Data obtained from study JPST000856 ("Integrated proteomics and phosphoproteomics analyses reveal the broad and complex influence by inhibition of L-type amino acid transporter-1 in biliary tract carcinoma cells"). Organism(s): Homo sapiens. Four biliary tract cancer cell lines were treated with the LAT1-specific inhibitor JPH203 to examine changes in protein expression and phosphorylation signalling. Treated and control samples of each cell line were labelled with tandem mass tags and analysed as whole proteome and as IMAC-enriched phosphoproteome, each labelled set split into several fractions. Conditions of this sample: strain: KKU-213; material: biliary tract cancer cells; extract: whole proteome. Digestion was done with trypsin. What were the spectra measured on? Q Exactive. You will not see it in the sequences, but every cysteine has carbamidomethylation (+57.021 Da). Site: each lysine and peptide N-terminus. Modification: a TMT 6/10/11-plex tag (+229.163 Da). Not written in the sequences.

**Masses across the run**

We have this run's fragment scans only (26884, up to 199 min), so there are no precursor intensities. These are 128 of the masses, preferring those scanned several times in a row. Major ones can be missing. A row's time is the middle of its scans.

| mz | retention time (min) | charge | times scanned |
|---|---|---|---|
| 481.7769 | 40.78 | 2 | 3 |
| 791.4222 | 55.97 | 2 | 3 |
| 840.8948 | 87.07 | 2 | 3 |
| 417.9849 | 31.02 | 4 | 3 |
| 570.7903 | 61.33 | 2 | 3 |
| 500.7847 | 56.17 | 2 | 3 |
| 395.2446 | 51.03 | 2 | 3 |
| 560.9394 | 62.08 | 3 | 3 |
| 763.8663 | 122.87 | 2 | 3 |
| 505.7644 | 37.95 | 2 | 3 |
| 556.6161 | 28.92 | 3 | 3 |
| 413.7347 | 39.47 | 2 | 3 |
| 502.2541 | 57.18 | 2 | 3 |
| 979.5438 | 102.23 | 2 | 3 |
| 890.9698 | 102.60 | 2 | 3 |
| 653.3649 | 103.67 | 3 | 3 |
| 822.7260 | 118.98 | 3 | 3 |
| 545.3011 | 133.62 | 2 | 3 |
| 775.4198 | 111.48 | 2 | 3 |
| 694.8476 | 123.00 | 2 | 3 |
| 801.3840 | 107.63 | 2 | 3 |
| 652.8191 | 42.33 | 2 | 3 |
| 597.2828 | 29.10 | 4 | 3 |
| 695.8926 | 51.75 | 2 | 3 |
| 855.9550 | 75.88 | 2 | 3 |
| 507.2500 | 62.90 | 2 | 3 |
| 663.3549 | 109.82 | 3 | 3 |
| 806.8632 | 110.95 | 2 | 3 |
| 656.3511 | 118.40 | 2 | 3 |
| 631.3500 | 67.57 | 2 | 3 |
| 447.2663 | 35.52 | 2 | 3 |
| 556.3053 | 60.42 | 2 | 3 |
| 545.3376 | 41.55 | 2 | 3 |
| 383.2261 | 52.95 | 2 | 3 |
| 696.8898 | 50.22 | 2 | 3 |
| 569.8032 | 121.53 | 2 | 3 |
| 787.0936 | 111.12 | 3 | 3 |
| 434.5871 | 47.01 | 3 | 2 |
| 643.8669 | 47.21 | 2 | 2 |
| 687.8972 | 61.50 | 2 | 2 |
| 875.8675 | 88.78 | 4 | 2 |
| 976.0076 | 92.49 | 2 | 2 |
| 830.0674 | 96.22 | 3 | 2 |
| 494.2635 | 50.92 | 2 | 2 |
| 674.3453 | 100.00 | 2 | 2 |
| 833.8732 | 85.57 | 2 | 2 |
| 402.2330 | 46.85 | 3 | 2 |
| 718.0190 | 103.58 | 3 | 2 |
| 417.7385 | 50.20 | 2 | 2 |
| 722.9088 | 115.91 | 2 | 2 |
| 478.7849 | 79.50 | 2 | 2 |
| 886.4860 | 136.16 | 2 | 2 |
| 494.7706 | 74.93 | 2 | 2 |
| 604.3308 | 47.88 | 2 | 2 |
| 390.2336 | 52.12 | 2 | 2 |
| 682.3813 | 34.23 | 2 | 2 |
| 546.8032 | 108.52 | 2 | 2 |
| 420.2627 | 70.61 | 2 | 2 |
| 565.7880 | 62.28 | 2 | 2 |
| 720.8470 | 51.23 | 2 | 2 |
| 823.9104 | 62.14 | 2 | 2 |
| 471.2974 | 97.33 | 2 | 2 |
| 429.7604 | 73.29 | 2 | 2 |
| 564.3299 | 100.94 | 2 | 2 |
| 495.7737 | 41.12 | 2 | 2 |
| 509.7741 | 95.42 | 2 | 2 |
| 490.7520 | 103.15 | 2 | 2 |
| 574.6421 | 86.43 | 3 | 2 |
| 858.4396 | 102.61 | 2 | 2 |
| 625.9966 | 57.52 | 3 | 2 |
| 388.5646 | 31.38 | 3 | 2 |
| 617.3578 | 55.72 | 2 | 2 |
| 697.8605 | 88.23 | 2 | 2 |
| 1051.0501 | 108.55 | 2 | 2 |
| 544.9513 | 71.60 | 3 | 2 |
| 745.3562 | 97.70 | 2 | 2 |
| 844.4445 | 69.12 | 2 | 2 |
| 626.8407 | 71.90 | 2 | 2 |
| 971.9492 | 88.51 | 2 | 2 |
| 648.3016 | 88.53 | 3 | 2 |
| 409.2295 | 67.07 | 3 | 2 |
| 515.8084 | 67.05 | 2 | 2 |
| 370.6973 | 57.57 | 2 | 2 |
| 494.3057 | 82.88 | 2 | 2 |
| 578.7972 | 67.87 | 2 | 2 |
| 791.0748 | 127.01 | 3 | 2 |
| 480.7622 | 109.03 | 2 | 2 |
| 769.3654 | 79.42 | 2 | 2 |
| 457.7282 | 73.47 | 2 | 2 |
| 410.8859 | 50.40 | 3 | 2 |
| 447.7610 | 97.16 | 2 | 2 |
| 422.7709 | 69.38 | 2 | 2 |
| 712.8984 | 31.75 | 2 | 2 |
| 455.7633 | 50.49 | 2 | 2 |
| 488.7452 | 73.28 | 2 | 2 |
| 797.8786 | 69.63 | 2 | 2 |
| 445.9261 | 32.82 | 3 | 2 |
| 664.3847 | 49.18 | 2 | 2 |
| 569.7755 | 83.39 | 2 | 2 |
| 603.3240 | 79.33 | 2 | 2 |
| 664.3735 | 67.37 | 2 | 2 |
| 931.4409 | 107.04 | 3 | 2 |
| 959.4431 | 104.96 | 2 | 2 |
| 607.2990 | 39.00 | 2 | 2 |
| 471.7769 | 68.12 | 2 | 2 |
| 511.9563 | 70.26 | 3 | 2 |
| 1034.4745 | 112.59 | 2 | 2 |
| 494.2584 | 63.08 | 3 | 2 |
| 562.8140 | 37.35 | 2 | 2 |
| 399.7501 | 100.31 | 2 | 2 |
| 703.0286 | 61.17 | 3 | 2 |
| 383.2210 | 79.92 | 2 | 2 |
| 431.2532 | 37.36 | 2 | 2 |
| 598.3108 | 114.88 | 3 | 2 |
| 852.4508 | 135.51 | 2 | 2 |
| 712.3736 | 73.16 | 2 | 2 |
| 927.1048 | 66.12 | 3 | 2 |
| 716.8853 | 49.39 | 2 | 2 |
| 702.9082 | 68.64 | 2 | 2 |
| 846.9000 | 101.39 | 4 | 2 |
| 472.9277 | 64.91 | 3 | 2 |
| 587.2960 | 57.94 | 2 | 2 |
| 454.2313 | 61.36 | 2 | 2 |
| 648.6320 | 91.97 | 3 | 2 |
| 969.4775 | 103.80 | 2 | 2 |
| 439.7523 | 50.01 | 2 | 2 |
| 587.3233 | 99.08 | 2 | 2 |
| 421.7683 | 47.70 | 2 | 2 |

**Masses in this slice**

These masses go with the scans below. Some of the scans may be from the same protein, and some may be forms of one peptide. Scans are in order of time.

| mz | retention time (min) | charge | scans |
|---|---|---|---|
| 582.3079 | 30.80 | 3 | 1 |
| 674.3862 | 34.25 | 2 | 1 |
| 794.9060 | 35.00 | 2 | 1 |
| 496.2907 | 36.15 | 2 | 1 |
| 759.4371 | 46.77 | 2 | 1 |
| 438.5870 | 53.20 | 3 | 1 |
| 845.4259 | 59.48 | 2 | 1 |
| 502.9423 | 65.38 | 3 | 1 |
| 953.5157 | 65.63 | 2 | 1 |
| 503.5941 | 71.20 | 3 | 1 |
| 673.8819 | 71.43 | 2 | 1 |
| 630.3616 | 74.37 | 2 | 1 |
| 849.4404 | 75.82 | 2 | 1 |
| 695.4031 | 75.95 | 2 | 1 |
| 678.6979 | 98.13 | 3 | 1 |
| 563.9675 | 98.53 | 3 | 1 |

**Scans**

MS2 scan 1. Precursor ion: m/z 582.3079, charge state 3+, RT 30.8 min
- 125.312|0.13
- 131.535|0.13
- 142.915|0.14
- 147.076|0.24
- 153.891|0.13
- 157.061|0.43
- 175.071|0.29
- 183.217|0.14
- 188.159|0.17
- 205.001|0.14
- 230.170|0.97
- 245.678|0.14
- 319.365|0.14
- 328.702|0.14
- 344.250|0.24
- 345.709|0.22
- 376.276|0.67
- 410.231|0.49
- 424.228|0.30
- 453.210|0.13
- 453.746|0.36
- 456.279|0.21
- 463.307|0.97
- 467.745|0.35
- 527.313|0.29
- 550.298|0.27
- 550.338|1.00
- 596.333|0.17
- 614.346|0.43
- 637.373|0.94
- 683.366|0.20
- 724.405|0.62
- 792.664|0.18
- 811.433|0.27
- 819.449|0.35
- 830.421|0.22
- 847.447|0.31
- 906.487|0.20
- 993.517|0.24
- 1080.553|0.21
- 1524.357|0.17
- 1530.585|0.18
First choice: RSASSESSSSSSK
Match confidence: 99%
Labelled peaks:
- 125.312|0.13 unassigned
- 131.535|0.13 unassigned
- 142.915|0.14 unassigned
- 147.076|0.24 internal SS-CO
- 153.891|0.13 unassigned
- 157.061|0.43 internal SS-H2O
- 175.071|0.29 internal SS
- 183.217|0.14 unassigned
- 188.159|0.17 unassigned
- 205.001|0.14 unassigned
- 230.170|0.97 whole tag
- 245.678|0.14 unassigned
- 319.365|0.14 unassigned
- 328.702|0.14 unassigned
- 344.250|0.24 unassigned
- 345.709|0.22 unassigned
- 376.276|0.67 y1
- 410.231|0.49 unassigned
- 424.228|0.30 b6^2+
- 453.210|0.13 unassigned
- 453.746|0.36 unassigned
- 456.279|0.21 b2-NH3
- 463.307|0.97 y2
- 467.745|0.35 b7^2+
- 527.313|0.29 b3-NH3
- 550.298|0.27 unassigned
- 550.338|1.00 y3
- 596.333|0.17 unassigned
- 614.346|0.43 b4-NH3
- 637.373|0.94 y4
- 683.366|0.20 unassigned
- 724.405|0.62 y5
- 792.664|0.18 unassigned
- 811.433|0.27 y6
- 819.449|0.35 a6
- 830.421|0.22 b6-NH3
- 847.447|0.31 b6
- 906.487|0.20 unassigned
- 993.517|0.24 unassigned
- 1080.553|0.21 unassigned
- 1524.357|0.17 unassigned
- 1530.585|0.18 unassigned

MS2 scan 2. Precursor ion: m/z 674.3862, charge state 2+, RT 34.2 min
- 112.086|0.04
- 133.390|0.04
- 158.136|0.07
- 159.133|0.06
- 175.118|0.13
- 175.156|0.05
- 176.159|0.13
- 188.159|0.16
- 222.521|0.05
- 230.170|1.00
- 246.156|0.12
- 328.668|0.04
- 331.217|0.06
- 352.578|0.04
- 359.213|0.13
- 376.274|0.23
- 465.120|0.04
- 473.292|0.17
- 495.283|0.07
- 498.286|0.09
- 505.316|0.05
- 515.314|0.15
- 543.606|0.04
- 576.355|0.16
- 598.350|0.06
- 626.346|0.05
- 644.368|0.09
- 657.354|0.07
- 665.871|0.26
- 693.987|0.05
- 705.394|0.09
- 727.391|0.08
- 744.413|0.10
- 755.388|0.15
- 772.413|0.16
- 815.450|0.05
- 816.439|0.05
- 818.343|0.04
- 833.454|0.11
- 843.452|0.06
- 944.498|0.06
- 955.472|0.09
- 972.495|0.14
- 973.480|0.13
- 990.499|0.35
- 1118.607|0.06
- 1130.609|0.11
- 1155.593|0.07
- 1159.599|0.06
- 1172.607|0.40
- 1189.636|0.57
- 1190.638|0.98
First choice: ERQEAEK
Match confidence: 99%
Labelled peaks:
- 112.086|0.04 imm R-NH3
- 133.390|0.04 unassigned
- 158.136|0.07 unassigned
- 159.133|0.06 unassigned
- 175.118|0.13 unassigned
- 175.156|0.05 unassigned
- 176.159|0.13 unassigned
- 188.159|0.16 unassigned
- 222.521|0.05 unassigned
- 230.170|1.00 whole tag
- 246.156|0.12 unassigned
- 328.668|0.04 unassigned
- 331.217|0.06 a1
- 352.578|0.04 unassigned
- 359.213|0.13 b1
- 376.274|0.23 y1
- 465.120|0.04 unassigned
- 473.292|0.17 unassigned
- 495.283|0.07 y6^2+
- 498.286|0.09 b2-NH3
- 505.316|0.05 y2
- 515.314|0.15 b2
- 543.606|0.04 unassigned
- 576.355|0.16 y3
- 598.350|0.06 unassigned
- 626.346|0.05 b3-NH3
- 644.368|0.09 unassigned
- 657.354|0.07 unassigned
- 665.871|0.26 p-NH3^2+
- 693.987|0.05 unassigned
- 705.394|0.09 y4
- 727.391|0.08 unassigned
- 744.413|0.10 unassigned
- 755.388|0.15 b4-NH3
- 772.413|0.16 b4
- 815.450|0.05 y5-H2O
- 816.439|0.05 unassigned
- 818.343|0.04 unassigned
- 833.454|0.11 y5
- 843.452|0.06 b5
- 944.498|0.06 a6
- 955.472|0.09 b6-NH3
- 972.495|0.14 b6
- 973.480|0.13 unassigned
- 990.499|0.35 unassigned
- 1118.607|0.06 unassigned
- 1130.609|0.11 unassigned
- 1155.593|0.07 unassigned
- 1159.599|0.06 unassigned
- 1172.607|0.40 unassigned
- 1189.636|0.57 unassigned
- 1190.638|0.98 unassigned

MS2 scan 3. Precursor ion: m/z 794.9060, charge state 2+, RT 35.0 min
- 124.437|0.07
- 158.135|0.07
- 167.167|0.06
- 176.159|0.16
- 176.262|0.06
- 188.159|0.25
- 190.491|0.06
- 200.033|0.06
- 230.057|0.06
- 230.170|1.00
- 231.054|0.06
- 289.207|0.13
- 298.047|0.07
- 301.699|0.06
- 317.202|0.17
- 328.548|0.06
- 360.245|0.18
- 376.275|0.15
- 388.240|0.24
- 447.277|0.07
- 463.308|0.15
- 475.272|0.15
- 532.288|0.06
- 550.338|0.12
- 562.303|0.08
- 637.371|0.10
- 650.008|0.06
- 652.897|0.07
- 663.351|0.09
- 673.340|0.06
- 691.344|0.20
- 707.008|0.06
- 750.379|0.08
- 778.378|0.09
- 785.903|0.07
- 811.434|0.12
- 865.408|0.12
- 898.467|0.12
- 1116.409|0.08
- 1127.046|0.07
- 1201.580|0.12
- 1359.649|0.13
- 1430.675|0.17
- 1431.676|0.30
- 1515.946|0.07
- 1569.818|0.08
Compared with scan 1, this peptide measures about 156.10 Da lighter. Recurring here: that scan's y1, y2, y3, y4 and y6. Shifted by that mass: scan 1's b6 to 691.34 (b5 here).
First choice: SASSESSSSSSK
Match confidence: 99%
Labelled peaks:
- 124.437|0.07 unassigned
- 158.135|0.07 unassigned
- 167.167|0.06 unassigned
- 176.159|0.16 unassigned
- 176.262|0.06 unassigned
- 188.159|0.25 unassigned
- 190.491|0.06 unassigned
- 200.033|0.06 unassigned
- 230.057|0.06 unassigned
- 230.170|1.00 whole tag
- 231.054|0.06 unassigned
- 289.207|0.13 a1
- 298.047|0.07 unassigned
- 301.699|0.06 unassigned
- 317.202|0.17 b1
- 328.548|0.06 unassigned
- 360.245|0.18 a2
- 376.275|0.15 y1
- 388.240|0.24 b2
- 447.277|0.07 a3
- 463.308|0.15 y2
- 475.272|0.15 b3
- 532.288|0.06 unassigned
- 550.338|0.12 y3
- 562.303|0.08 b4
- 637.371|0.10 y4
- 650.008|0.06 unassigned
- 652.897|0.07 unassigned
- 663.351|0.09 a5
- 673.340|0.06 b5-H2O
- 691.344|0.20 b5
- 707.008|0.06 unassigned
- 750.379|0.08 a6
- 778.378|0.09 b6
- 785.903|0.07 p-H2O^2+
- 811.434|0.12 y6
- 865.408|0.12 b7
- 898.467|0.12 y7
- 1116.409|0.08 unassigned
- 1127.046|0.07 unassigned
- 1201.580|0.12 y10
- 1359.649|0.13 unassigned
- 1430.675|0.17 unassigned
- 1431.676|0.30 unassigned
- 1515.946|0.07 unassigned
- 1569.818|0.08 unassigned

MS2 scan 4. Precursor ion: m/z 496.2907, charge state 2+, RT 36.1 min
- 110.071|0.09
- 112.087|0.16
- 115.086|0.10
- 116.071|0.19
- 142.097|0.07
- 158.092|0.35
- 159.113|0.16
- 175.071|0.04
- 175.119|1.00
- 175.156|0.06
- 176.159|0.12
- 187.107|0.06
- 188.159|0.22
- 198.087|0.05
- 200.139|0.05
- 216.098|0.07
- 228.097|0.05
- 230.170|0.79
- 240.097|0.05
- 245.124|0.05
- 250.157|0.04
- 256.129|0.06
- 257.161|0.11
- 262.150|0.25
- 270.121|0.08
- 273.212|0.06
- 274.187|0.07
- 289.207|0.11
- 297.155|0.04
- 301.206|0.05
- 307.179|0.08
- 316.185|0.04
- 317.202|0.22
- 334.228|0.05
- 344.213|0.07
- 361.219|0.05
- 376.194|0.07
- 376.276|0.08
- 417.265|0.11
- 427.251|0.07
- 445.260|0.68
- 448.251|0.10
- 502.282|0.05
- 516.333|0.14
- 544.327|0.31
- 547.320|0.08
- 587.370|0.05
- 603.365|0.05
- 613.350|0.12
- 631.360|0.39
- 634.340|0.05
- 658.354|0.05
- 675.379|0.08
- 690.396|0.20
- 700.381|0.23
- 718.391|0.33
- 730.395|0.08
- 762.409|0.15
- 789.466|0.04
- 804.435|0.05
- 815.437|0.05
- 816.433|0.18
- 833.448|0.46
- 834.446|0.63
First choice: SQVSSVR
Match confidence: 99%
Labelled peaks:
- 110.071|0.09 unassigned
- 112.087|0.16 imm R-NH3
- 115.086|0.10 unassigned
- 116.071|0.19 unassigned
- 142.097|0.07 unassigned
- 158.092|0.35 y1-NH3
- 159.113|0.16 internal VS-CO
- 175.071|0.04 internal SS
- 175.119|1.00 y1
- 175.156|0.06 unassigned
- 176.159|0.12 unassigned
- 187.107|0.06 internal VS
- 188.159|0.22 unassigned
- 198.087|0.05 unassigned
- 200.139|0.05 unassigned
- 216.098|0.07 unassigned
- 228.097|0.05 unassigned
- 230.170|0.79 whole tag
- 240.097|0.05 unassigned
- 245.124|0.05 unassigned
- 250.157|0.04 unassigned
- 256.129|0.06 unassigned
- 257.161|0.11 y2-NH3
- 262.150|0.25 unassigned
- 270.121|0.08 unassigned
- 273.212|0.06 unassigned
- 274.187|0.07 y2
- 289.207|0.11 a1
- 297.155|0.04 unassigned
- 301.206|0.05 unassigned
- 307.179|0.08 unassigned
- 316.185|0.04 unassigned
- 317.202|0.22 b1
- 334.228|0.05 unassigned
- 344.213|0.07 unassigned
- 361.219|0.05 y3
- 376.194|0.07 unassigned
- 376.276|0.08 unassigned
- 417.265|0.11 a2
- 427.251|0.07 b2-H2O
- 445.260|0.68 b2
- 448.251|0.10 y4
- 502.282|0.05 unassigned
- 516.333|0.14 a3
- 544.327|0.31 b3
- 547.320|0.08 y5
- 587.370|0.05 unassigned
- 603.365|0.05 a4
- 613.350|0.12 b4-H2O
- 631.360|0.39 b4
- 634.340|0.05 unassigned
- 658.354|0.05 y6-NH3
- 675.379|0.08 y6
- 690.396|0.20 a5
- 700.381|0.23 b5-H2O
- 718.391|0.33 b5
- 730.395|0.08 unassigned
- 762.409|0.15 unassigned
- 789.466|0.04 unassigned
- 804.435|0.05 unassigned
- 815.437|0.05 unassigned
- 816.433|0.18 unassigned
- 833.448|0.46 unassigned
- 834.446|0.63 unassigned

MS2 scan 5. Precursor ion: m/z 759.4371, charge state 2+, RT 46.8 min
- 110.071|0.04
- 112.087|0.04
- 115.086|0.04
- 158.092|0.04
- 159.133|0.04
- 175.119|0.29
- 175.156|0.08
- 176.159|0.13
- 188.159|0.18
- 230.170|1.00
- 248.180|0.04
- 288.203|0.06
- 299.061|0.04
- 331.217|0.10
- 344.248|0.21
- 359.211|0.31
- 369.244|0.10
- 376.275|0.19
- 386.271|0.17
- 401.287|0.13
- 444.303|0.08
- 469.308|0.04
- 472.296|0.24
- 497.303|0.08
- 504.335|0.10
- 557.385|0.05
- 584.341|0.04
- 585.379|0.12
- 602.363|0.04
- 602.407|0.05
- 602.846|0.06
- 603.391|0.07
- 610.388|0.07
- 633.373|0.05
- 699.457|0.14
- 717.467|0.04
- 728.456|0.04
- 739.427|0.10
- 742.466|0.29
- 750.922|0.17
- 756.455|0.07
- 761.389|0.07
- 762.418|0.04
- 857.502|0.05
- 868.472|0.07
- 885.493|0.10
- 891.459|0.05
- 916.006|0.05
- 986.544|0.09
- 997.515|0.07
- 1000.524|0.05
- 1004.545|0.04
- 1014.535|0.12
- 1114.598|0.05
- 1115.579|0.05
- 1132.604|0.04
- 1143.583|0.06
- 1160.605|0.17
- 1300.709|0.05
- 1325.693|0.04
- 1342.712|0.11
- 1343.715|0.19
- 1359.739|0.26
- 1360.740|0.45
First choice: RQLEEEQK
Match confidence: 99%
Labelled peaks:
- 110.071|0.04 unassigned
- 112.087|0.04 imm R-NH3
- 115.086|0.04 unassigned
- 158.092|0.04 unassigned
- 159.133|0.04 unassigned
- 175.119|0.29 unassigned
- 175.156|0.08 unassigned
- 176.159|0.13 unassigned
- 188.159|0.18 unassigned
- 230.170|1.00 whole tag
- 248.180|0.04 unassigned
- 288.203|0.06 unassigned
- 299.061|0.04 unassigned
- 331.217|0.10 unassigned
- 344.248|0.21 unassigned
- 359.211|0.31 unassigned
- 369.244|0.10 unassigned
- 376.275|0.19 y1
- 386.271|0.17 b1
- 401.287|0.13 unassigned
- 444.303|0.08 unassigned
- 469.308|0.04 unassigned
- 472.296|0.24 unassigned
- 497.303|0.08 b2-NH3
- 504.335|0.10 y2
- 557.385|0.05 unassigned
- 584.341|0.04 unassigned
- 585.379|0.12 unassigned
- 602.363|0.04 unassigned
- 602.407|0.05 unassigned
- 602.846|0.06 unassigned
- 603.391|0.07 unassigned
- 610.388|0.07 b3-NH3
- 633.373|0.05 y3
- 699.457|0.14 unassigned
- 717.467|0.04 unassigned
- 728.456|0.04 a4
- 739.427|0.10 b4-NH3
- 742.466|0.29 unassigned
- 750.922|0.17 p-NH3^2+
- 756.455|0.07 b4
- 761.389|0.07 unassigned
- 762.418|0.04 y4
- 857.502|0.05 a5
- 868.472|0.07 b5-NH3
- 885.493|0.10 b5
- 891.459|0.05 y5
- 916.006|0.05 unassigned
- 986.544|0.09 y6-H2O
- 997.515|0.07 b6-NH3
- 1000.524|0.05 unassigned
- 1004.545|0.04 y6
- 1014.535|0.12 b6
- 1114.598|0.05 y7-H2O
- 1115.579|0.05 y7-NH3
- 1132.604|0.04 y7
- 1143.583|0.06 unassigned
- 1160.605|0.17 unassigned
- 1300.709|0.05 unassigned
- 1325.693|0.04 unassigned
- 1342.712|0.11 unassigned
- 1343.715|0.19 unassigned
- 1359.739|0.26 unassigned
- 1360.740|0.45 unassigned

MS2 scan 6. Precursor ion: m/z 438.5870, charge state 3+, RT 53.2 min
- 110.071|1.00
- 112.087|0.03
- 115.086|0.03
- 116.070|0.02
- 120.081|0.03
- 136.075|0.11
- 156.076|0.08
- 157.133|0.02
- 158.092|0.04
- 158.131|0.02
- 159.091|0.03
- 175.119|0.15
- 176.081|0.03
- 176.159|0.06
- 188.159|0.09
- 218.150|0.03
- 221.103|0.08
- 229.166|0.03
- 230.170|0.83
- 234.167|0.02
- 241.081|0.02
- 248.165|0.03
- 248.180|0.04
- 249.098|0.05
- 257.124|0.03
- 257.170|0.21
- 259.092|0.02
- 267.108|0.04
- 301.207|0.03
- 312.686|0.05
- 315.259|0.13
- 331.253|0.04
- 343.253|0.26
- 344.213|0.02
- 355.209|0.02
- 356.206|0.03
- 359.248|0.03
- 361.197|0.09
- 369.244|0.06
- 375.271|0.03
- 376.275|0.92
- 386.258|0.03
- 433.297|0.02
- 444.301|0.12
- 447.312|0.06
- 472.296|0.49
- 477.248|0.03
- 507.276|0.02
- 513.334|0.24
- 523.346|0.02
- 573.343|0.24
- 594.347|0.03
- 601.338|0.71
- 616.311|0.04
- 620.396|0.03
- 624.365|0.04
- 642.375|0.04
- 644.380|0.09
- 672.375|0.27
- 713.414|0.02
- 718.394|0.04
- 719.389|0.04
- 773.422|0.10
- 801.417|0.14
First choice: LEEAEHK
Match confidence: 99%
Labelled peaks:
- 110.071|1.00 imm H
- 112.087|0.03 unassigned
- 115.086|0.03 unassigned
- 116.070|0.02 unassigned
- 120.081|0.03 unassigned
- 136.075|0.11 unassigned
- 156.076|0.08 unassigned
- 157.133|0.02 unassigned
- 158.092|0.04 unassigned
- 158.131|0.02 unassigned
- 159.091|0.03 unassigned
- 175.119|0.15 unassigned
- 176.081|0.03 unassigned
- 176.159|0.06 unassigned
- 188.159|0.09 unassigned
- 218.150|0.03 unassigned
- 221.103|0.08 unassigned
- 229.166|0.03 unassigned
- 230.170|0.83 whole tag
- 234.167|0.02 unassigned
- 241.081|0.02 internal EE-H2O
- 248.165|0.03 unassigned
- 248.180|0.04 unassigned
- 249.098|0.05 internal EH-H2O
- 257.124|0.03 unassigned
- 257.170|0.21 y2^2+
- 259.092|0.02 internal EE
- 267.108|0.04 internal EH
- 301.207|0.03 unassigned
- 312.686|0.05 y3-H2O^2+
- 315.259|0.13 a1
- 331.253|0.04 unassigned
- 343.253|0.26 b1
- 344.213|0.02 unassigned
- 355.209|0.02 unassigned
- 356.206|0.03 unassigned
- 359.248|0.03 y1-NH3
- 361.197|0.09 unassigned
- 369.244|0.06 unassigned
- 375.271|0.03 unassigned
- 376.275|0.92 y1
- 386.258|0.03 unassigned
- 433.297|0.02 unassigned
- 444.301|0.12 a2
- 447.312|0.06 unassigned
- 472.296|0.49 b2
- 477.248|0.03 y6-H2O^2+
- 507.276|0.02 unassigned
- 513.334|0.24 y2
- 523.346|0.02 unassigned
- 573.343|0.24 a3
- 594.347|0.03 unassigned
- 601.338|0.71 b3
- 616.311|0.04 unassigned
- 620.396|0.03 unassigned
- 624.365|0.04 y3-H2O
- 642.375|0.04 y3
- 644.380|0.09 a4
- 672.375|0.27 b4
- 713.414|0.02 y4
- 718.394|0.04 unassigned
- 719.389|0.04 unassigned
- 773.422|0.10 a5
- 801.417|0.14 b5

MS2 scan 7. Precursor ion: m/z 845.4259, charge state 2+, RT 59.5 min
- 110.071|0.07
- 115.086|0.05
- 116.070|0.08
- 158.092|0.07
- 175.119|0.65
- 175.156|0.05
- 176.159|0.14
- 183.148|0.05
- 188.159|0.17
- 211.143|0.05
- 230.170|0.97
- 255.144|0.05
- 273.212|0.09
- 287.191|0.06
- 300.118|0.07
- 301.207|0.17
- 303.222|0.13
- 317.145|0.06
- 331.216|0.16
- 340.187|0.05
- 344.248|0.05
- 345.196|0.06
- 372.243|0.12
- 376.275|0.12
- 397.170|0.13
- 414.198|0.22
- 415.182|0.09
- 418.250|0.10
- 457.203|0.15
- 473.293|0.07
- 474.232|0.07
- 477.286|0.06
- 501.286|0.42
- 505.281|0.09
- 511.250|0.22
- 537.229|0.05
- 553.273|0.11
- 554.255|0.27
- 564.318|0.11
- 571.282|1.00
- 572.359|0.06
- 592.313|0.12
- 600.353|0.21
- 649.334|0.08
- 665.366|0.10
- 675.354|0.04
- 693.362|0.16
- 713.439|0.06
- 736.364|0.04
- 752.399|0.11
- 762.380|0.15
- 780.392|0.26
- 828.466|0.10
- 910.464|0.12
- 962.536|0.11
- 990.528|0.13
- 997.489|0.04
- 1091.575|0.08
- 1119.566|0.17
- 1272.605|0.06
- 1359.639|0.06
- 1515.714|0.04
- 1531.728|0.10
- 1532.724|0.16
First choice: TSSSTSPLEPPSDR
Match confidence: 99%
Labelled peaks:
- 110.071|0.07 unassigned
- 115.086|0.05 unassigned
- 116.070|0.08 unassigned
- 158.092|0.07 y1-NH3
- 175.119|0.65 y1
- 175.156|0.05 unassigned
- 176.159|0.14 unassigned
- 183.148|0.05 internal PL-CO
- 188.159|0.17 unassigned
- 211.143|0.05 internal PL
- 230.170|0.97 whole tag
- 255.144|0.05 unassigned
- 273.212|0.09 unassigned
- 287.191|0.06 unassigned
- 300.118|0.07 internal PSD
- 301.207|0.17 unassigned
- 303.222|0.13 a1
- 317.145|0.06 unassigned
- 331.216|0.16 b1
- 340.187|0.05 internal PLE
- 344.248|0.05 unassigned
- 345.196|0.06 unassigned
- 372.243|0.12 unassigned
- 376.275|0.12 unassigned
- 397.170|0.13 internal PPSD
- 414.198|0.22 unassigned
- 415.182|0.09 unassigned
- 418.250|0.10 b2
- 457.203|0.15 y4-NH3
- 473.293|0.07 unassigned
- 474.232|0.07 y4
- 477.286|0.06 a3
- 501.286|0.42 unassigned
- 505.281|0.09 b3
- 511.250|0.22 unassigned
- 537.229|0.05 unassigned
- 553.273|0.11 y5-H2O
- 554.255|0.27 y5-NH3
- 564.318|0.11 a4
- 571.282|1.00 y5
- 572.359|0.06 unassigned
- 592.313|0.12 b4
- 600.353|0.21 unassigned
- 649.334|0.08 unassigned
- 665.366|0.10 a5
- 675.354|0.04 b5-H2O
- 693.362|0.16 b5
- 713.439|0.06 unassigned
- 736.364|0.04 unassigned
- 752.399|0.11 a6
- 762.380|0.15 b6-H2O
- 780.392|0.26 b6
- 828.466|0.10 unassigned
- 910.464|0.12 y8
- 962.536|0.11 a8
- 990.528|0.13 b8
- 997.489|0.04 y9
- 1091.575|0.08 a9
- 1119.566|0.17 b9
- 1272.605|0.06 y12
- 1359.639|0.06 y13
- 1515.714|0.04 unassigned
- 1531.728|0.10 unassigned
- 1532.724|0.16 unassigned

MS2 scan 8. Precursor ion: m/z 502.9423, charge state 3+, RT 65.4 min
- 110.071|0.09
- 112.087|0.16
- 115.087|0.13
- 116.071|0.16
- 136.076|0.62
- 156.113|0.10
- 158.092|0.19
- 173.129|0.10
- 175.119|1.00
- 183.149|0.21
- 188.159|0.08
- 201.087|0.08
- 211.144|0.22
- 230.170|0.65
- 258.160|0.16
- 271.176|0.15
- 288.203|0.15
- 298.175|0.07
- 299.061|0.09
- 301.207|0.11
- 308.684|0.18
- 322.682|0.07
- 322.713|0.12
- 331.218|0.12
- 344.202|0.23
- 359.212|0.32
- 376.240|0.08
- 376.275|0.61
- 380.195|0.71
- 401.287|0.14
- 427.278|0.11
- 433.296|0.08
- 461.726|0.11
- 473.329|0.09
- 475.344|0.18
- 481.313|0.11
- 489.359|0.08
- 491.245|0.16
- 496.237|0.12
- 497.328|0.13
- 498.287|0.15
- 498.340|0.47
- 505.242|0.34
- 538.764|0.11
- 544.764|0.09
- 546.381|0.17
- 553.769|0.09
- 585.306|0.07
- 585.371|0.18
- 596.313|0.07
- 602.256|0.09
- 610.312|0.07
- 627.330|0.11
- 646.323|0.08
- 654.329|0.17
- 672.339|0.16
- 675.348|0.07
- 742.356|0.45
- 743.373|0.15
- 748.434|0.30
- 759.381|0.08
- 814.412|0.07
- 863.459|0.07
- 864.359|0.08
First choice: EREDYSPLIR
Match confidence: 99%
Labelled peaks:
- 110.071|0.09 unassigned
- 112.087|0.16 imm R-NH3
- 115.087|0.13 unassigned
- 116.071|0.16 unassigned
- 136.076|0.62 imm Y
- 156.113|0.10 unassigned
- 158.092|0.19 y1-NH3
- 173.129|0.10 unassigned
- 175.119|1.00 y1
- 183.149|0.21 internal PL-CO
- 188.159|0.08 unassigned
- 201.087|0.08 unassigned
- 211.144|0.22 internal PL
- 230.170|0.65 whole tag
- 258.160|0.16 b2^2+
- 271.176|0.15 y2-NH3
- 288.203|0.15 y2
- 298.175|0.07 internal SPL
- 299.061|0.09 unassigned
- 301.207|0.11 unassigned
- 308.684|0.18 unassigned
- 322.682|0.07 b3^2+
- 322.713|0.12 unassigned
- 331.218|0.12 a1
- 344.202|0.23 unassigned
- 359.212|0.32 b1
- 376.240|0.08 unassigned
- 376.275|0.61 unassigned
- 380.195|0.71 b4^2+
- 401.287|0.14 y3
- 427.278|0.11 unassigned
- 433.296|0.08 unassigned
- 461.726|0.11 b5^2+
- 473.329|0.09 unassigned
- 475.344|0.18 unassigned
- 481.313|0.11 y4-NH3
- 489.359|0.08 unassigned
- 491.245|0.16 unassigned
- 496.237|0.12 b6-H2O^2+
- 497.328|0.13 unassigned
- 498.287|0.15 b2-NH3
- 498.340|0.47 y4
- 505.242|0.34 b6^2+
- 538.764|0.11 unassigned
- 544.764|0.09 b7-H2O^2+
- 546.381|0.17 unassigned
- 553.769|0.09 b7^2+
- 585.306|0.07 unassigned
- 585.371|0.18 y5
- 596.313|0.07 unassigned
- 602.256|0.09 unassigned
- 610.312|0.07 b8^2+
- 627.330|0.11 b3-NH3
- 646.323|0.08 unassigned
- 654.329|0.17 unassigned
- 672.339|0.16 unassigned
- 675.348|0.07 unassigned
- 742.356|0.45 b4-NH3
- 743.373|0.15 unassigned
- 748.434|0.30 y6
- 759.381|0.08 b4
- 814.412|0.07 unassigned
- 863.459|0.07 y7
- 864.359|0.08 unassigned

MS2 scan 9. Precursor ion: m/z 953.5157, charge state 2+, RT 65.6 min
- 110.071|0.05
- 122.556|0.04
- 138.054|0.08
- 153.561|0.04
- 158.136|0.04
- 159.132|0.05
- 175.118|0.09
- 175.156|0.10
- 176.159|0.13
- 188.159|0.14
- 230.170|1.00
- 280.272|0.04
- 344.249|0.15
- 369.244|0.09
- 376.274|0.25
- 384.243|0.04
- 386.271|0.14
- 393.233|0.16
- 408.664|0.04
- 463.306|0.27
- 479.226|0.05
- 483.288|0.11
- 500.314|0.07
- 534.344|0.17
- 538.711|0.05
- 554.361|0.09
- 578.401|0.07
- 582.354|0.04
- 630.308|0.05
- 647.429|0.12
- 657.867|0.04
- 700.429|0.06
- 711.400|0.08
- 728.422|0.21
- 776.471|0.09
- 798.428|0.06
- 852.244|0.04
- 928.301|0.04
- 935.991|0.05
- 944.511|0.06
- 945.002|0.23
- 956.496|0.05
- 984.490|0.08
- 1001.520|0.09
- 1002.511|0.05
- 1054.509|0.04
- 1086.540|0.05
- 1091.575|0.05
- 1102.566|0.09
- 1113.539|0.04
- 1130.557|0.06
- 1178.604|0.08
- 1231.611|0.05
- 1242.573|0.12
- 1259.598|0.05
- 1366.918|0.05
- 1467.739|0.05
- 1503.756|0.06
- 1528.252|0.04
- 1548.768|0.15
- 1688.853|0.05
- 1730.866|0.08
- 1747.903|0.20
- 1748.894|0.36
First choice: RNVESGEEELASK
Match confidence: 99%
Labelled peaks:
- 110.071|0.05 unassigned
- 122.556|0.04 unassigned
- 138.054|0.08 unassigned
- 153.561|0.04 unassigned
- 158.136|0.04 unassigned
- 159.132|0.05 unassigned
- 175.118|0.09 unassigned
- 175.156|0.10 unassigned
- 176.159|0.13 unassigned
- 188.159|0.14 unassigned
- 230.170|1.00 whole tag
- 280.272|0.04 unassigned
- 344.249|0.15 unassigned
- 369.244|0.09 unassigned
- 376.274|0.25 y1
- 384.243|0.04 unassigned
- 386.271|0.14 b1
- 393.233|0.16 unassigned
- 408.664|0.04 unassigned
- 463.306|0.27 y2
- 479.226|0.05 unassigned
- 483.288|0.11 b2-NH3
- 500.314|0.07 b2
- 534.344|0.17 y3
- 538.711|0.05 unassigned
- 554.361|0.09 unassigned
- 578.401|0.07 unassigned
- 582.354|0.04 b3-NH3
- 630.308|0.05 b9^2+
- 647.429|0.12 y4
- 657.867|0.04 unassigned
- 700.429|0.06 a4
- 711.400|0.08 b4-NH3
- 728.422|0.21 b4
- 776.471|0.09 y5
- 798.428|0.06 b5-NH3
- 852.244|0.04 unassigned
- 928.301|0.04 unassigned
- 935.991|0.05 unassigned
- 944.511|0.06 p-H2O^2+
- 945.002|0.23 p-NH3^2+
- 956.496|0.05 unassigned
- 984.490|0.08 b7-NH3
- 1001.520|0.09 b7
- 1002.511|0.05 unassigned
- 1054.509|0.04 unassigned
- 1086.540|0.05 unassigned
- 1091.575|0.05 y8
- 1102.566|0.09 a8
- 1113.539|0.04 b8-NH3
- 1130.557|0.06 b8
- 1178.604|0.08 y9
- 1231.611|0.05 a9
- 1242.573|0.12 b9-NH3
- 1259.598|0.05 b9
- 1366.918|0.05 unassigned
- 1467.739|0.05 unassigned
- 1503.756|0.06 unassigned
- 1528.252|0.04 unassigned
- 1548.768|0.15 unassigned
- 1688.853|0.05 unassigned
- 1730.866|0.08 unassigned
- 1747.903|0.20 unassigned
- 1748.894|0.36 unassigned

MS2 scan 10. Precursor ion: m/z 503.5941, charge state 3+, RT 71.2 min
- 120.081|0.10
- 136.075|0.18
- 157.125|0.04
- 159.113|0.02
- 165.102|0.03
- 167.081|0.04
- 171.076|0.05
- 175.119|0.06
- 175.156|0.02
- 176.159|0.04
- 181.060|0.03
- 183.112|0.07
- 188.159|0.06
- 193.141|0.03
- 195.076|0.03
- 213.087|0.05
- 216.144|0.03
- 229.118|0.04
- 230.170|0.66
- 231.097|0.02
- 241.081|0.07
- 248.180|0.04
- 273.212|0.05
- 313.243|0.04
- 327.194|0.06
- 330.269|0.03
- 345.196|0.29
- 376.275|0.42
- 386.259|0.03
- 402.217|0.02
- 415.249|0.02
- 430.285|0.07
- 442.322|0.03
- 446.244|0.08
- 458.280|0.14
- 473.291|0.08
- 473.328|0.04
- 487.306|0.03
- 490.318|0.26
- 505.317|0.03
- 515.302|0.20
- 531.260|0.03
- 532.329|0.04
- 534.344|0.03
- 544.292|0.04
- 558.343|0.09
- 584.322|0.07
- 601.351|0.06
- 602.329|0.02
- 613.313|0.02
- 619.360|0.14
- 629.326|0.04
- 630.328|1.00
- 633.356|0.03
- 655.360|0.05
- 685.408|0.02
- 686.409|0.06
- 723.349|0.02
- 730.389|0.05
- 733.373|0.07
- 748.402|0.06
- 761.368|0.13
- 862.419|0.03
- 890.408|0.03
First choice: DLGN[Deamidated]MEENK
Match confidence: 99%
Labelled peaks:
- 120.081|0.10 unassigned
- 136.075|0.18 unassigned
- 157.125|0.04 unassigned
- 159.113|0.02 unassigned
- 165.102|0.03 unassigned
- 167.081|0.04 unassigned
- 171.076|0.05 unassigned
- 175.119|0.06 unassigned
- 175.156|0.02 unassigned
- 176.159|0.04 unassigned
- 181.060|0.03 unassigned
- 183.112|0.07 unassigned
- 188.159|0.06 unassigned
- 193.141|0.03 unassigned
- 195.076|0.03 unassigned
- 213.087|0.05 unassigned
- 216.144|0.03 unassigned
- 229.118|0.04 unassigned
- 230.170|0.66 whole tag
- 231.097|0.02 unassigned
- 241.081|0.07 unassigned
- 248.180|0.04 unassigned
- 273.212|0.05 unassigned
- 313.243|0.04 unassigned
- 327.194|0.06 unassigned
- 330.269|0.03 unassigned
- 345.196|0.29 b1
- 376.275|0.42 y1
- 386.259|0.03 unassigned
- 402.217|0.02 unassigned
- 415.249|0.02 unassigned
- 430.285|0.07 a2
- 442.322|0.03 unassigned
- 446.244|0.08 unassigned
- 458.280|0.14 b2
- 473.291|0.08 y2-NH3
- 473.328|0.04 unassigned
- 487.306|0.03 a3
- 490.318|0.26 y2
- 505.317|0.03 unassigned
- 515.302|0.20 b3
- 531.260|0.03 unassigned
- 532.329|0.04 unassigned
- 534.344|0.03 unassigned
- 544.292|0.04 unassigned
- 558.343|0.09 unassigned
- 584.322|0.07 unassigned
- 601.351|0.06 y3-H2O
- 602.329|0.02 y3-NH3
- 613.313|0.02 unassigned
- 619.360|0.14 y3
- 629.326|0.04 unassigned
- 630.328|1.00 b4
- 633.356|0.03 unassigned
- 655.360|0.05 unassigned
- 685.408|0.02 unassigned
- 686.409|0.06 unassigned
- 723.349|0.02 unassigned
- 730.389|0.05 y4-H2O
- 733.373|0.07 a5
- 748.402|0.06 y4
- 761.368|0.13 b5
- 862.419|0.03 y5-NH3
- 890.408|0.03 b6

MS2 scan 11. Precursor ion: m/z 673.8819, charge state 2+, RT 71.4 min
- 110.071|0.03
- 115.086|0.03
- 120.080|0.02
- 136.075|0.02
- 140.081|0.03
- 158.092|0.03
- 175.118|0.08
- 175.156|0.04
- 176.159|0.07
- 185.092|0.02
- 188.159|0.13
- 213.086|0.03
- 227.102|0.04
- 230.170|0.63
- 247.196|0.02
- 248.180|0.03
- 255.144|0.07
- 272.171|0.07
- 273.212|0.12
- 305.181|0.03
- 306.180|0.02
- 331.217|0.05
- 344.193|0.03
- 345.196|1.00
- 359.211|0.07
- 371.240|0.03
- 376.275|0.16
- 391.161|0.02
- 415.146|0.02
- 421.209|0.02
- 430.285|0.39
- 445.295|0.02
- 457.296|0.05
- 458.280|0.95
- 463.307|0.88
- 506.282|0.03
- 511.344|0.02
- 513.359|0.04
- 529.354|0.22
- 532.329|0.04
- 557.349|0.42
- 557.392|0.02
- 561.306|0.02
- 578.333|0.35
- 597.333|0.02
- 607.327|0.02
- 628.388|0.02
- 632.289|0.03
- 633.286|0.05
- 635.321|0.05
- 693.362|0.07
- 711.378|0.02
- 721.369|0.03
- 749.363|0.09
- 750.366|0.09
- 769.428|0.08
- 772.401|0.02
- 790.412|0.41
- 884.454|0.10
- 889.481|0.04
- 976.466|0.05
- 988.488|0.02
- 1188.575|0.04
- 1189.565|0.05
First choice: DLVPDN[Deamidated]SK
Match confidence: 99%
Labelled peaks:
- 110.071|0.03 unassigned
- 115.086|0.03 unassigned
- 120.080|0.02 unassigned
- 136.075|0.02 unassigned
- 140.081|0.03 unassigned
- 158.092|0.03 unassigned
- 175.118|0.08 unassigned
- 175.156|0.04 unassigned
- 176.159|0.07 unassigned
- 185.092|0.02 internal PD-CO
- 188.159|0.13 unassigned
- 213.086|0.03 internal PD
- 227.102|0.04 unassigned
- 230.170|0.63 whole tag
- 247.196|0.02 unassigned
- 248.180|0.03 unassigned
- 255.144|0.07 unassigned
- 272.171|0.07 unassigned
- 273.212|0.12 unassigned
- 305.181|0.03 unassigned
- 306.180|0.02 unassigned
- 331.217|0.05 unassigned
- 344.193|0.03 unassigned
- 345.196|1.00 b1
- 359.211|0.07 unassigned
- 371.240|0.03 unassigned
- 376.275|0.16 y1
- 391.161|0.02 unassigned
- 415.146|0.02 internal PDN[Deamidated]S
- 421.209|0.02 unassigned
- 430.285|0.39 a2
- 445.295|0.02 y2-H2O
- 457.296|0.05 unassigned
- 458.280|0.95 b2
- 463.307|0.88 y2
- 506.282|0.03 unassigned
- 511.344|0.02 unassigned
- 513.359|0.04 unassigned
- 529.354|0.22 a3
- 532.329|0.04 unassigned
- 557.349|0.42 b3
- 557.392|0.02 unassigned
- 561.306|0.02 y3-NH3
- 578.333|0.35 y3
- 597.333|0.02 unassigned
- 607.327|0.02 unassigned
- 628.388|0.02 unassigned
- 632.289|0.03 unassigned
- 633.286|0.05 unassigned
- 635.321|0.05 unassigned
- 693.362|0.07 y4
- 711.378|0.02 unassigned
- 721.369|0.03 unassigned
- 749.363|0.09 unassigned
- 750.366|0.09 unassigned
- 769.428|0.08 b5
- 772.401|0.02 y5-H2O
- 790.412|0.41 y5
- 884.454|0.10 b6
- 889.481|0.04 y6
- 976.466|0.05 unassigned
- 988.488|0.02 unassigned
- 1188.575|0.04 unassigned
- 1189.565|0.05 unassigned

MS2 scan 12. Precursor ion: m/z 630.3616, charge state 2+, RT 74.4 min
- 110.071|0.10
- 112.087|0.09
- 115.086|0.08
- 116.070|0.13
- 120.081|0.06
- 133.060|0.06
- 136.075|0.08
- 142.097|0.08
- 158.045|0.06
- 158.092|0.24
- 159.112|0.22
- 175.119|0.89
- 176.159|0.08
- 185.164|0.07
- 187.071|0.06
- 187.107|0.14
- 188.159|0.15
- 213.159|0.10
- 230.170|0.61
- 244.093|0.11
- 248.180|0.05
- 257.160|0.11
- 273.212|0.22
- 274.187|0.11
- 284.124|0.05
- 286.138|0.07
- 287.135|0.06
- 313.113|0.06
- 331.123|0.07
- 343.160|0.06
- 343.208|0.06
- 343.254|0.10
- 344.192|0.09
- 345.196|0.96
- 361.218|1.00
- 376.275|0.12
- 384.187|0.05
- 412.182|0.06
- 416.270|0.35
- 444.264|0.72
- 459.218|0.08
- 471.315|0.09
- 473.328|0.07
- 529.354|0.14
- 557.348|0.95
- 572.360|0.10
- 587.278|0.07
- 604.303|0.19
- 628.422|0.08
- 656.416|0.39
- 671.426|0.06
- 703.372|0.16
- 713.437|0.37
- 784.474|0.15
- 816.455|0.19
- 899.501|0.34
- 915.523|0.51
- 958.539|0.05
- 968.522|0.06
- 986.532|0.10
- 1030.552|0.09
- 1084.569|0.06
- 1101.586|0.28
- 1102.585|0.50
First choice: DVLVGADSVR
Match confidence: 99%
Labelled peaks:
- 110.071|0.10 unassigned
- 112.087|0.09 imm R-NH3
- 115.086|0.08 unassigned
- 116.070|0.13 unassigned
- 120.081|0.06 unassigned
- 133.060|0.06 unassigned
- 136.075|0.08 unassigned
- 142.097|0.08 unassigned
- 158.045|0.06 unassigned
- 158.092|0.24 y1-NH3
- 159.112|0.22 internal SV-CO
- 175.119|0.89 y1
- 176.159|0.08 unassigned
- 185.164|0.07 internal VL-CO
- 187.071|0.06 internal AD
- 187.107|0.14 internal SV
- 188.159|0.15 unassigned
- 213.159|0.10 internal VL
- 230.170|0.61 whole tag
- 244.093|0.11 internal GAD
- 248.180|0.05 unassigned
- 257.160|0.11 y2-NH3
- 273.212|0.22 unassigned
- 274.187|0.11 y2
- 284.124|0.05 unassigned
- 286.138|0.07 unassigned
- 287.135|0.06 unassigned
- 313.113|0.06 unassigned
- 331.123|0.07 internal GADS
- 343.160|0.06 internal VGAD
- 343.208|0.06 y3-H2O
- 343.254|0.10 unassigned
- 344.192|0.09 y3-NH3
- 345.196|0.96 b1
- 361.218|1.00 y3
- 376.275|0.12 unassigned
- 384.187|0.05 unassigned
- 412.182|0.06 unassigned
- 416.270|0.35 a2
- 444.264|0.72 b2
- 459.218|0.08 y4-NH3
- 471.315|0.09 unassigned
- 473.328|0.07 unassigned
- 529.354|0.14 a3
- 557.348|0.95 b3
- 572.360|0.10 unassigned
- 587.278|0.07 y6-NH3
- 604.303|0.19 y6
- 628.422|0.08 a4
- 656.416|0.39 b4
- 671.426|0.06 unassigned
- 703.372|0.16 y7
- 713.437|0.37 b5
- 784.474|0.15 b6
- 816.455|0.19 y8
- 899.501|0.34 b7
- 915.523|0.51 y9
- 958.539|0.05 a8
- 968.522|0.06 b8-H2O
- 986.532|0.10 b8
- 1030.552|0.09 unassigned
- 1084.569|0.06 unassigned
- 1101.586|0.28 unassigned
- 1102.585|0.50 unassigned

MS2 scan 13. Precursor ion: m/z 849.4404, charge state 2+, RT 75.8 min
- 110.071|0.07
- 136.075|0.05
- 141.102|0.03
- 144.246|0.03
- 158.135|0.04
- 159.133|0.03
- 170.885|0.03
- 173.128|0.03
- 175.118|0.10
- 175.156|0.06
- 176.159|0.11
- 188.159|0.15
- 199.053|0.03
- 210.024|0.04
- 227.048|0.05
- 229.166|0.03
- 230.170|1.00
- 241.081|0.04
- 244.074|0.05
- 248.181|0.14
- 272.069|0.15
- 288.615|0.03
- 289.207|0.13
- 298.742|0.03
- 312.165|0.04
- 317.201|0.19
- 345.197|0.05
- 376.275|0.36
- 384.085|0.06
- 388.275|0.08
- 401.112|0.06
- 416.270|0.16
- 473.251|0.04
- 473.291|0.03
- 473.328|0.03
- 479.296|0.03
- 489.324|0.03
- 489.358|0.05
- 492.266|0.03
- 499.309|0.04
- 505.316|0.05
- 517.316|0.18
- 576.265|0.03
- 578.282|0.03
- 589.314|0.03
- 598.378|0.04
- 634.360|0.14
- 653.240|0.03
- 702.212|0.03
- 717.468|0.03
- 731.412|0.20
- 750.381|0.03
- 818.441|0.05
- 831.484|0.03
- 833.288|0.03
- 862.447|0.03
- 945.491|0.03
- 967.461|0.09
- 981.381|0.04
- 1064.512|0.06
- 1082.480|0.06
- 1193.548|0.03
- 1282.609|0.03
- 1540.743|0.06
First choice: SVTVDSMDEEK
Match confidence: 99%
Labelled peaks:
- 110.071|0.07 unassigned
- 136.075|0.05 unassigned
- 141.102|0.03 unassigned
- 144.246|0.03 unassigned
- 158.135|0.04 unassigned
- 159.133|0.03 unassigned
- 170.885|0.03 unassigned
- 173.128|0.03 unassigned
- 175.118|0.10 unassigned
- 175.156|0.06 unassigned
- 176.159|0.11 unassigned
- 188.159|0.15 unassigned
- 199.053|0.03 unassigned
- 210.024|0.04 unassigned
- 227.048|0.05 unassigned
- 229.166|0.03 unassigned
- 230.170|1.00 whole tag
- 241.081|0.04 unassigned
- 244.074|0.05 unassigned
- 248.181|0.14 unassigned
- 272.069|0.15 unassigned
- 288.615|0.03 unassigned
- 289.207|0.13 a1
- 298.742|0.03 unassigned
- 312.165|0.04 unassigned
- 317.201|0.19 b1
- 345.197|0.05 unassigned
- 376.275|0.36 y1
- 384.085|0.06 unassigned
- 388.275|0.08 a2
- 401.112|0.06 unassigned
- 416.270|0.16 b2
- 473.251|0.04 unassigned
- 473.291|0.03 unassigned
- 473.328|0.03 unassigned
- 479.296|0.03 unassigned
- 489.324|0.03 a3
- 489.358|0.05 unassigned
- 492.266|0.03 unassigned
- 499.309|0.04 b3-H2O
- 505.316|0.05 y2
- 517.316|0.18 b3
- 576.265|0.03 unassigned
- 578.282|0.03 unassigned
- 589.314|0.03 unassigned
- 598.378|0.04 b4-H2O
- 634.360|0.14 y3
- 653.240|0.03 unassigned
- 702.212|0.03 unassigned
- 717.468|0.03 unassigned
- 731.412|0.20 b5
- 750.381|0.03 unassigned
- 818.441|0.05 b6
- 831.484|0.03 unassigned
- 833.288|0.03 unassigned
- 862.447|0.03 unassigned
- 945.491|0.03 unassigned
- 967.461|0.09 y6
- 981.381|0.04 unassigned
- 1064.512|0.06 b8
- 1082.480|0.06 y7
- 1193.548|0.03 b9
- 1282.609|0.03 y9
- 1540.743|0.06 unassigned

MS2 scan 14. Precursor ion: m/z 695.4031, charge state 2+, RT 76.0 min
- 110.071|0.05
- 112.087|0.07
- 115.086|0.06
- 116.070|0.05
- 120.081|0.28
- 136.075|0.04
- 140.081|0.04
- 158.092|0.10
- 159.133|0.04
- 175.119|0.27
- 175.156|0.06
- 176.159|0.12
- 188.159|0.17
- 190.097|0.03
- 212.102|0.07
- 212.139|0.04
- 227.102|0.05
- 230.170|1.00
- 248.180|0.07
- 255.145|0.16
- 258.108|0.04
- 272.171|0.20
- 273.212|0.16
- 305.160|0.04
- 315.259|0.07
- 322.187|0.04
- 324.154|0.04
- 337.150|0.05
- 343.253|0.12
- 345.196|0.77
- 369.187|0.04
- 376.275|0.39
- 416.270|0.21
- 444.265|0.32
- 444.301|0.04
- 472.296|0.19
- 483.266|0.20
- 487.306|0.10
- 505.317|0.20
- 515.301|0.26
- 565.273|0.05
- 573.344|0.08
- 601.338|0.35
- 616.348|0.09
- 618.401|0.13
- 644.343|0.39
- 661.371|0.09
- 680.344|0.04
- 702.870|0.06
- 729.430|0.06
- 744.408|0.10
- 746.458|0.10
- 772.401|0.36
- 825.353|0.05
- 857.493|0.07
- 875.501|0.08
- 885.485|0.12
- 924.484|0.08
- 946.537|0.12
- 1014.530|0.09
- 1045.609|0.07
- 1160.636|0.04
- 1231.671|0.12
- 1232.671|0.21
First choice: DVAEQLEK
Match confidence: 99%
Labelled peaks:
- 110.071|0.05 unassigned
- 112.087|0.07 unassigned
- 115.086|0.06 unassigned
- 116.070|0.05 unassigned
- 120.081|0.28 unassigned
- 136.075|0.04 unassigned
- 140.081|0.04 unassigned
- 158.092|0.10 unassigned
- 159.133|0.04 unassigned
- 175.119|0.27 unassigned
- 175.156|0.06 unassigned
- 176.159|0.12 unassigned
- 188.159|0.17 unassigned
- 190.097|0.03 unassigned
- 212.102|0.07 unassigned
- 212.139|0.04 unassigned
- 227.102|0.05 unassigned
- 230.170|1.00 whole tag
- 248.180|0.07 unassigned
- 255.145|0.16 unassigned
- 258.108|0.04 internal EQ
- 272.171|0.20 unassigned
- 273.212|0.16 unassigned
- 305.160|0.04 unassigned
- 315.259|0.07 unassigned
- 322.187|0.04 unassigned
- 324.154|0.04 unassigned
- 337.150|0.05 unassigned
- 343.253|0.12 unassigned
- 345.196|0.77 b1
- 369.187|0.04 unassigned
- 376.275|0.39 y1
- 416.270|0.21 a2
- 444.265|0.32 b2
- 444.301|0.04 unassigned
- 472.296|0.19 unassigned
- 483.266|0.20 unassigned
- 487.306|0.10 a3
- 505.317|0.20 y2
- 515.301|0.26 b3
- 565.273|0.05 unassigned
- 573.344|0.08 unassigned
- 601.338|0.35 unassigned
- 616.348|0.09 a4
- 618.401|0.13 y3
- 644.343|0.39 b4
- 661.371|0.09 unassigned
- 680.344|0.04 unassigned
- 702.870|0.06 unassigned
- 729.430|0.06 y4-NH3
- 744.408|0.10 a5
- 746.458|0.10 y4
- 772.401|0.36 b5
- 825.353|0.05 unassigned
- 857.493|0.07 y5-H2O
- 875.501|0.08 y5
- 885.485|0.12 b6
- 924.484|0.08 unassigned
- 946.537|0.12 y6
- 1014.530|0.09 b7
- 1045.609|0.07 y7
- 1160.636|0.04 unassigned
- 1231.671|0.12 unassigned
- 1232.671|0.21 unassigned

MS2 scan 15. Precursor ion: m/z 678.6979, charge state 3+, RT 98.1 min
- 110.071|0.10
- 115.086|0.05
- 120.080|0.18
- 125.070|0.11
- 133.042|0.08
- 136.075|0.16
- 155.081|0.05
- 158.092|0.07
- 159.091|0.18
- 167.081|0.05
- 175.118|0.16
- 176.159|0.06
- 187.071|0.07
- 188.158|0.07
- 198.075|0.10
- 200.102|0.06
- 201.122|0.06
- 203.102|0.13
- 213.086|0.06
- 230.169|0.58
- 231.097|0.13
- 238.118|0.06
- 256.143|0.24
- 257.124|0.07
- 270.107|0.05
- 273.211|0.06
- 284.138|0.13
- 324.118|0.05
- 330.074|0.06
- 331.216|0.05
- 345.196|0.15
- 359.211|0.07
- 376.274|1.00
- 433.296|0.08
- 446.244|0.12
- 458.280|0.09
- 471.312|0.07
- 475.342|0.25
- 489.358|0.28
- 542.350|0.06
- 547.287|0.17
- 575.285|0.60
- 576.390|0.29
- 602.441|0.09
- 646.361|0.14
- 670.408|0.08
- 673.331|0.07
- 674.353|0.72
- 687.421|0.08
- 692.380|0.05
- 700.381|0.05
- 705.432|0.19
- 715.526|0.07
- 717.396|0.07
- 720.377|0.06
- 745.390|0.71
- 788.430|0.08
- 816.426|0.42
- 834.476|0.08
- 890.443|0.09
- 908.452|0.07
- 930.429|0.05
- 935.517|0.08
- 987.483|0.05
First choice: DTEVAAPWTEETVK
Match confidence: 99%
Labelled peaks:
- 110.071|0.10 unassigned
- 115.086|0.05 unassigned
- 120.080|0.18 unassigned
- 125.070|0.11 unassigned
- 133.042|0.08 unassigned
- 136.075|0.16 unassigned
- 155.081|0.05 unassigned
- 158.092|0.07 unassigned
- 159.091|0.18 imm W
- 167.081|0.05 unassigned
- 175.118|0.16 unassigned
- 176.159|0.06 unassigned
- 187.071|0.07 unassigned
- 188.158|0.07 unassigned
- 198.075|0.10 unassigned
- 200.102|0.06 unassigned
- 201.122|0.06 internal TV
- 203.102|0.13 internal TE-CO
- 213.086|0.06 internal TE-H2O
- 230.169|0.58 whole tag
- 231.097|0.13 internal TE
- 238.118|0.06 unassigned
- 256.143|0.24 internal PW-CO
- 257.124|0.07 unassigned
- 270.107|0.05 unassigned
- 273.211|0.06 unassigned
- 284.138|0.13 internal PW
- 324.118|0.05 unassigned
- 330.074|0.06 unassigned
- 331.216|0.05 unassigned
- 345.196|0.15 b1
- 359.211|0.07 unassigned
- 376.274|1.00 y1
- 433.296|0.08 unassigned
- 446.244|0.12 b2
- 458.280|0.09 unassigned
- 471.312|0.07 unassigned
- 475.342|0.25 y2
- 489.358|0.28 unassigned
- 542.350|0.06 unassigned
- 547.287|0.17 a3
- 575.285|0.60 b3
- 576.390|0.29 y3
- 602.441|0.09 unassigned
- 646.361|0.14 a4
- 670.408|0.08 unassigned
- 673.331|0.07 unassigned
- 674.353|0.72 b4
- 687.421|0.08 y4-H2O
- 692.380|0.05 unassigned
- 700.381|0.05 unassigned
- 705.432|0.19 y4
- 715.526|0.07 unassigned
- 717.396|0.07 a5
- 720.377|0.06 unassigned
- 745.390|0.71 b5
- 788.430|0.08 a6
- 816.426|0.42 b6
- 834.476|0.08 y5
- 890.443|0.09 unassigned
- 908.452|0.07 unassigned
- 930.429|0.05 unassigned
- 935.517|0.08 y6
- 987.483|0.05 unassigned

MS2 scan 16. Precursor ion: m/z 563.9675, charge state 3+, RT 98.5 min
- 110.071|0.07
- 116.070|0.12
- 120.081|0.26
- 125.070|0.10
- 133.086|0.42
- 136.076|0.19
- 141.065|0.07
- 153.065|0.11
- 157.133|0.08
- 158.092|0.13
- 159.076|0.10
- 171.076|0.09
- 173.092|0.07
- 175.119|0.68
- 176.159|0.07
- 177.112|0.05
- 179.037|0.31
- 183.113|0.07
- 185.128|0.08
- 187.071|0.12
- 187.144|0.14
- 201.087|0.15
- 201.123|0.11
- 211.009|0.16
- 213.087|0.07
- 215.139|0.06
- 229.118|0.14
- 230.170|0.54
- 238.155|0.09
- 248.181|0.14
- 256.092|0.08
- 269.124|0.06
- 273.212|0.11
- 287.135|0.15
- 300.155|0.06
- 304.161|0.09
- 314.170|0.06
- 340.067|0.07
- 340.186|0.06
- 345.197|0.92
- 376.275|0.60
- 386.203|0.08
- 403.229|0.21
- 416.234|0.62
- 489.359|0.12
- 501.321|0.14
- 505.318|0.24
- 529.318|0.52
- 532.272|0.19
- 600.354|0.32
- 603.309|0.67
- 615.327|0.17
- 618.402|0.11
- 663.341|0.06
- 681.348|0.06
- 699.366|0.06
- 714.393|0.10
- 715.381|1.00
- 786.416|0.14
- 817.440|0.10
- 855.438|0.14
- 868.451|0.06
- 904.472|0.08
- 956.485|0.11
First choice: N[Deamidated]AIAN[Deamidated]ASTLAEVER
Match confidence: 99%
Labelled peaks:
- 110.071|0.07 unassigned
- 116.070|0.12 unassigned
- 120.081|0.26 unassigned
- 125.070|0.10 unassigned
- 133.086|0.42 unassigned
- 136.076|0.19 unassigned
- 141.065|0.07 internal AS-H2O
- 153.065|0.11 unassigned
- 157.133|0.08 internal AI-CO
- 158.092|0.13 y1-NH3
- 159.076|0.10 internal AS
- 171.076|0.09 unassigned
- 173.092|0.07 internal AE-CO
- 175.119|0.68 y1
- 176.159|0.07 unassigned
- 177.112|0.05 unassigned
- 179.037|0.31 unassigned
- 183.113|0.07 unassigned
- 185.128|0.08 internal AI
- 187.071|0.12 internal AN[Deamidated]
- 187.144|0.14 internal TL-CO
- 201.087|0.15 internal AE
- 201.123|0.11 internal EV-CO
- 211.009|0.16 unassigned
- 213.087|0.07 unassigned
- 215.139|0.06 internal TL
- 229.118|0.14 internal EV
- 230.170|0.54 whole tag
- 238.155|0.09 unassigned
- 248.181|0.14 unassigned
- 256.092|0.08 unassigned
- 269.124|0.06 unassigned
- 273.212|0.11 unassigned
- 287.135|0.15 y2-NH3
- 300.155|0.06 internal IAN[Deamidated]
- 304.161|0.09 y2
- 314.170|0.06 internal LAE
- 340.067|0.07 unassigned
- 340.186|0.06 unassigned
- 345.197|0.92 b1
- 376.275|0.60 unassigned
- 386.203|0.08 y3-NH3
- 403.229|0.21 y3
- 416.234|0.62 b2
- 489.359|0.12 unassigned
- 501.321|0.14 a3
- 505.318|0.24 unassigned
- 529.318|0.52 b3
- 532.272|0.19 y4
- 600.354|0.32 b4
- 603.309|0.67 y5
- 615.327|0.17 unassigned
- 618.402|0.11 unassigned
- 663.341|0.06 unassigned
- 681.348|0.06 unassigned
- 699.366|0.06 y6-NH3
- 714.393|0.10 unassigned
- 715.381|1.00 b5
- 786.416|0.14 b6
- 817.440|0.10 y7
- 855.438|0.14 b7-H2O
- 868.451|0.06 unassigned
- 904.472|0.08 y8
- 956.485|0.11 b8-H2O

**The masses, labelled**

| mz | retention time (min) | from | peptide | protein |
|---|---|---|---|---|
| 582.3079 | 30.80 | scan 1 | RSASSESSSSSSK | GTF2E2 |
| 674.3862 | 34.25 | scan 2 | ERQEAEK | SNRPA1 |
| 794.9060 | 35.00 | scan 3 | SASSESSSSSSK | GTF2E2 |
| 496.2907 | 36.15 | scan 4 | SQVSSVR | SYMPK |
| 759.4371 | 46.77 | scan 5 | RQLEEEQK | SYMPK |
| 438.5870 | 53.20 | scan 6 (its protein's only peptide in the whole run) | LEEAEHK | CUX1 (rests on one peptide) |
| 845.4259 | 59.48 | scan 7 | TSSSTSPLEPPSDR | PATJ |
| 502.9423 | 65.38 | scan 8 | EREDYSPLIR | UBE3A |
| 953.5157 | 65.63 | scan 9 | RNVESGEEELASK | PGAM5 |
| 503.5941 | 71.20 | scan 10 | DLGN[Deamidated]MEENK | ALCAM |
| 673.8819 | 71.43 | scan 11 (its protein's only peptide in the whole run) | DLVPDN[Deamidated]SK | RTRAF (rests on one peptide) |
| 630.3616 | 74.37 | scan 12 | DVLVGADSVR | SYNGR2 |
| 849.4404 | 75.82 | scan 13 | SVTVDSMDEEK | GTF2E2 |
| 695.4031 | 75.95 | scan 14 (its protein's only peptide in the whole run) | DVAEQLEK | DPM1 (rests on one peptide) |
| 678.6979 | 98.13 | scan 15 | DTEVAAPWTEETVK | SYMPK |
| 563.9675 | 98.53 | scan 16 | N[Deamidated]AIAN[Deamidated]ASTLAEVER | SNRPA1 |

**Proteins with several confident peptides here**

- Scans 1, 3 and 13: 3 peptides of Transcription initiation factor IIE subunit beta (GTF2E2, P29084). These scans cover residues 25-37 and 222-232 of its 291 residues.
- Scans 2 and 16: 2 peptides of U2 small nuclear ribonucleoprotein A' (SNRPA1, P09661). These scans cover residues 154-160 and 206-219 of its 255 residues.
- Scans 4, 5 and 15: 3 peptides of Symplekin (SYMPK, Q92797). These scans cover residues 292-298, 775-788 and 1151-1158 of its 1274 residues.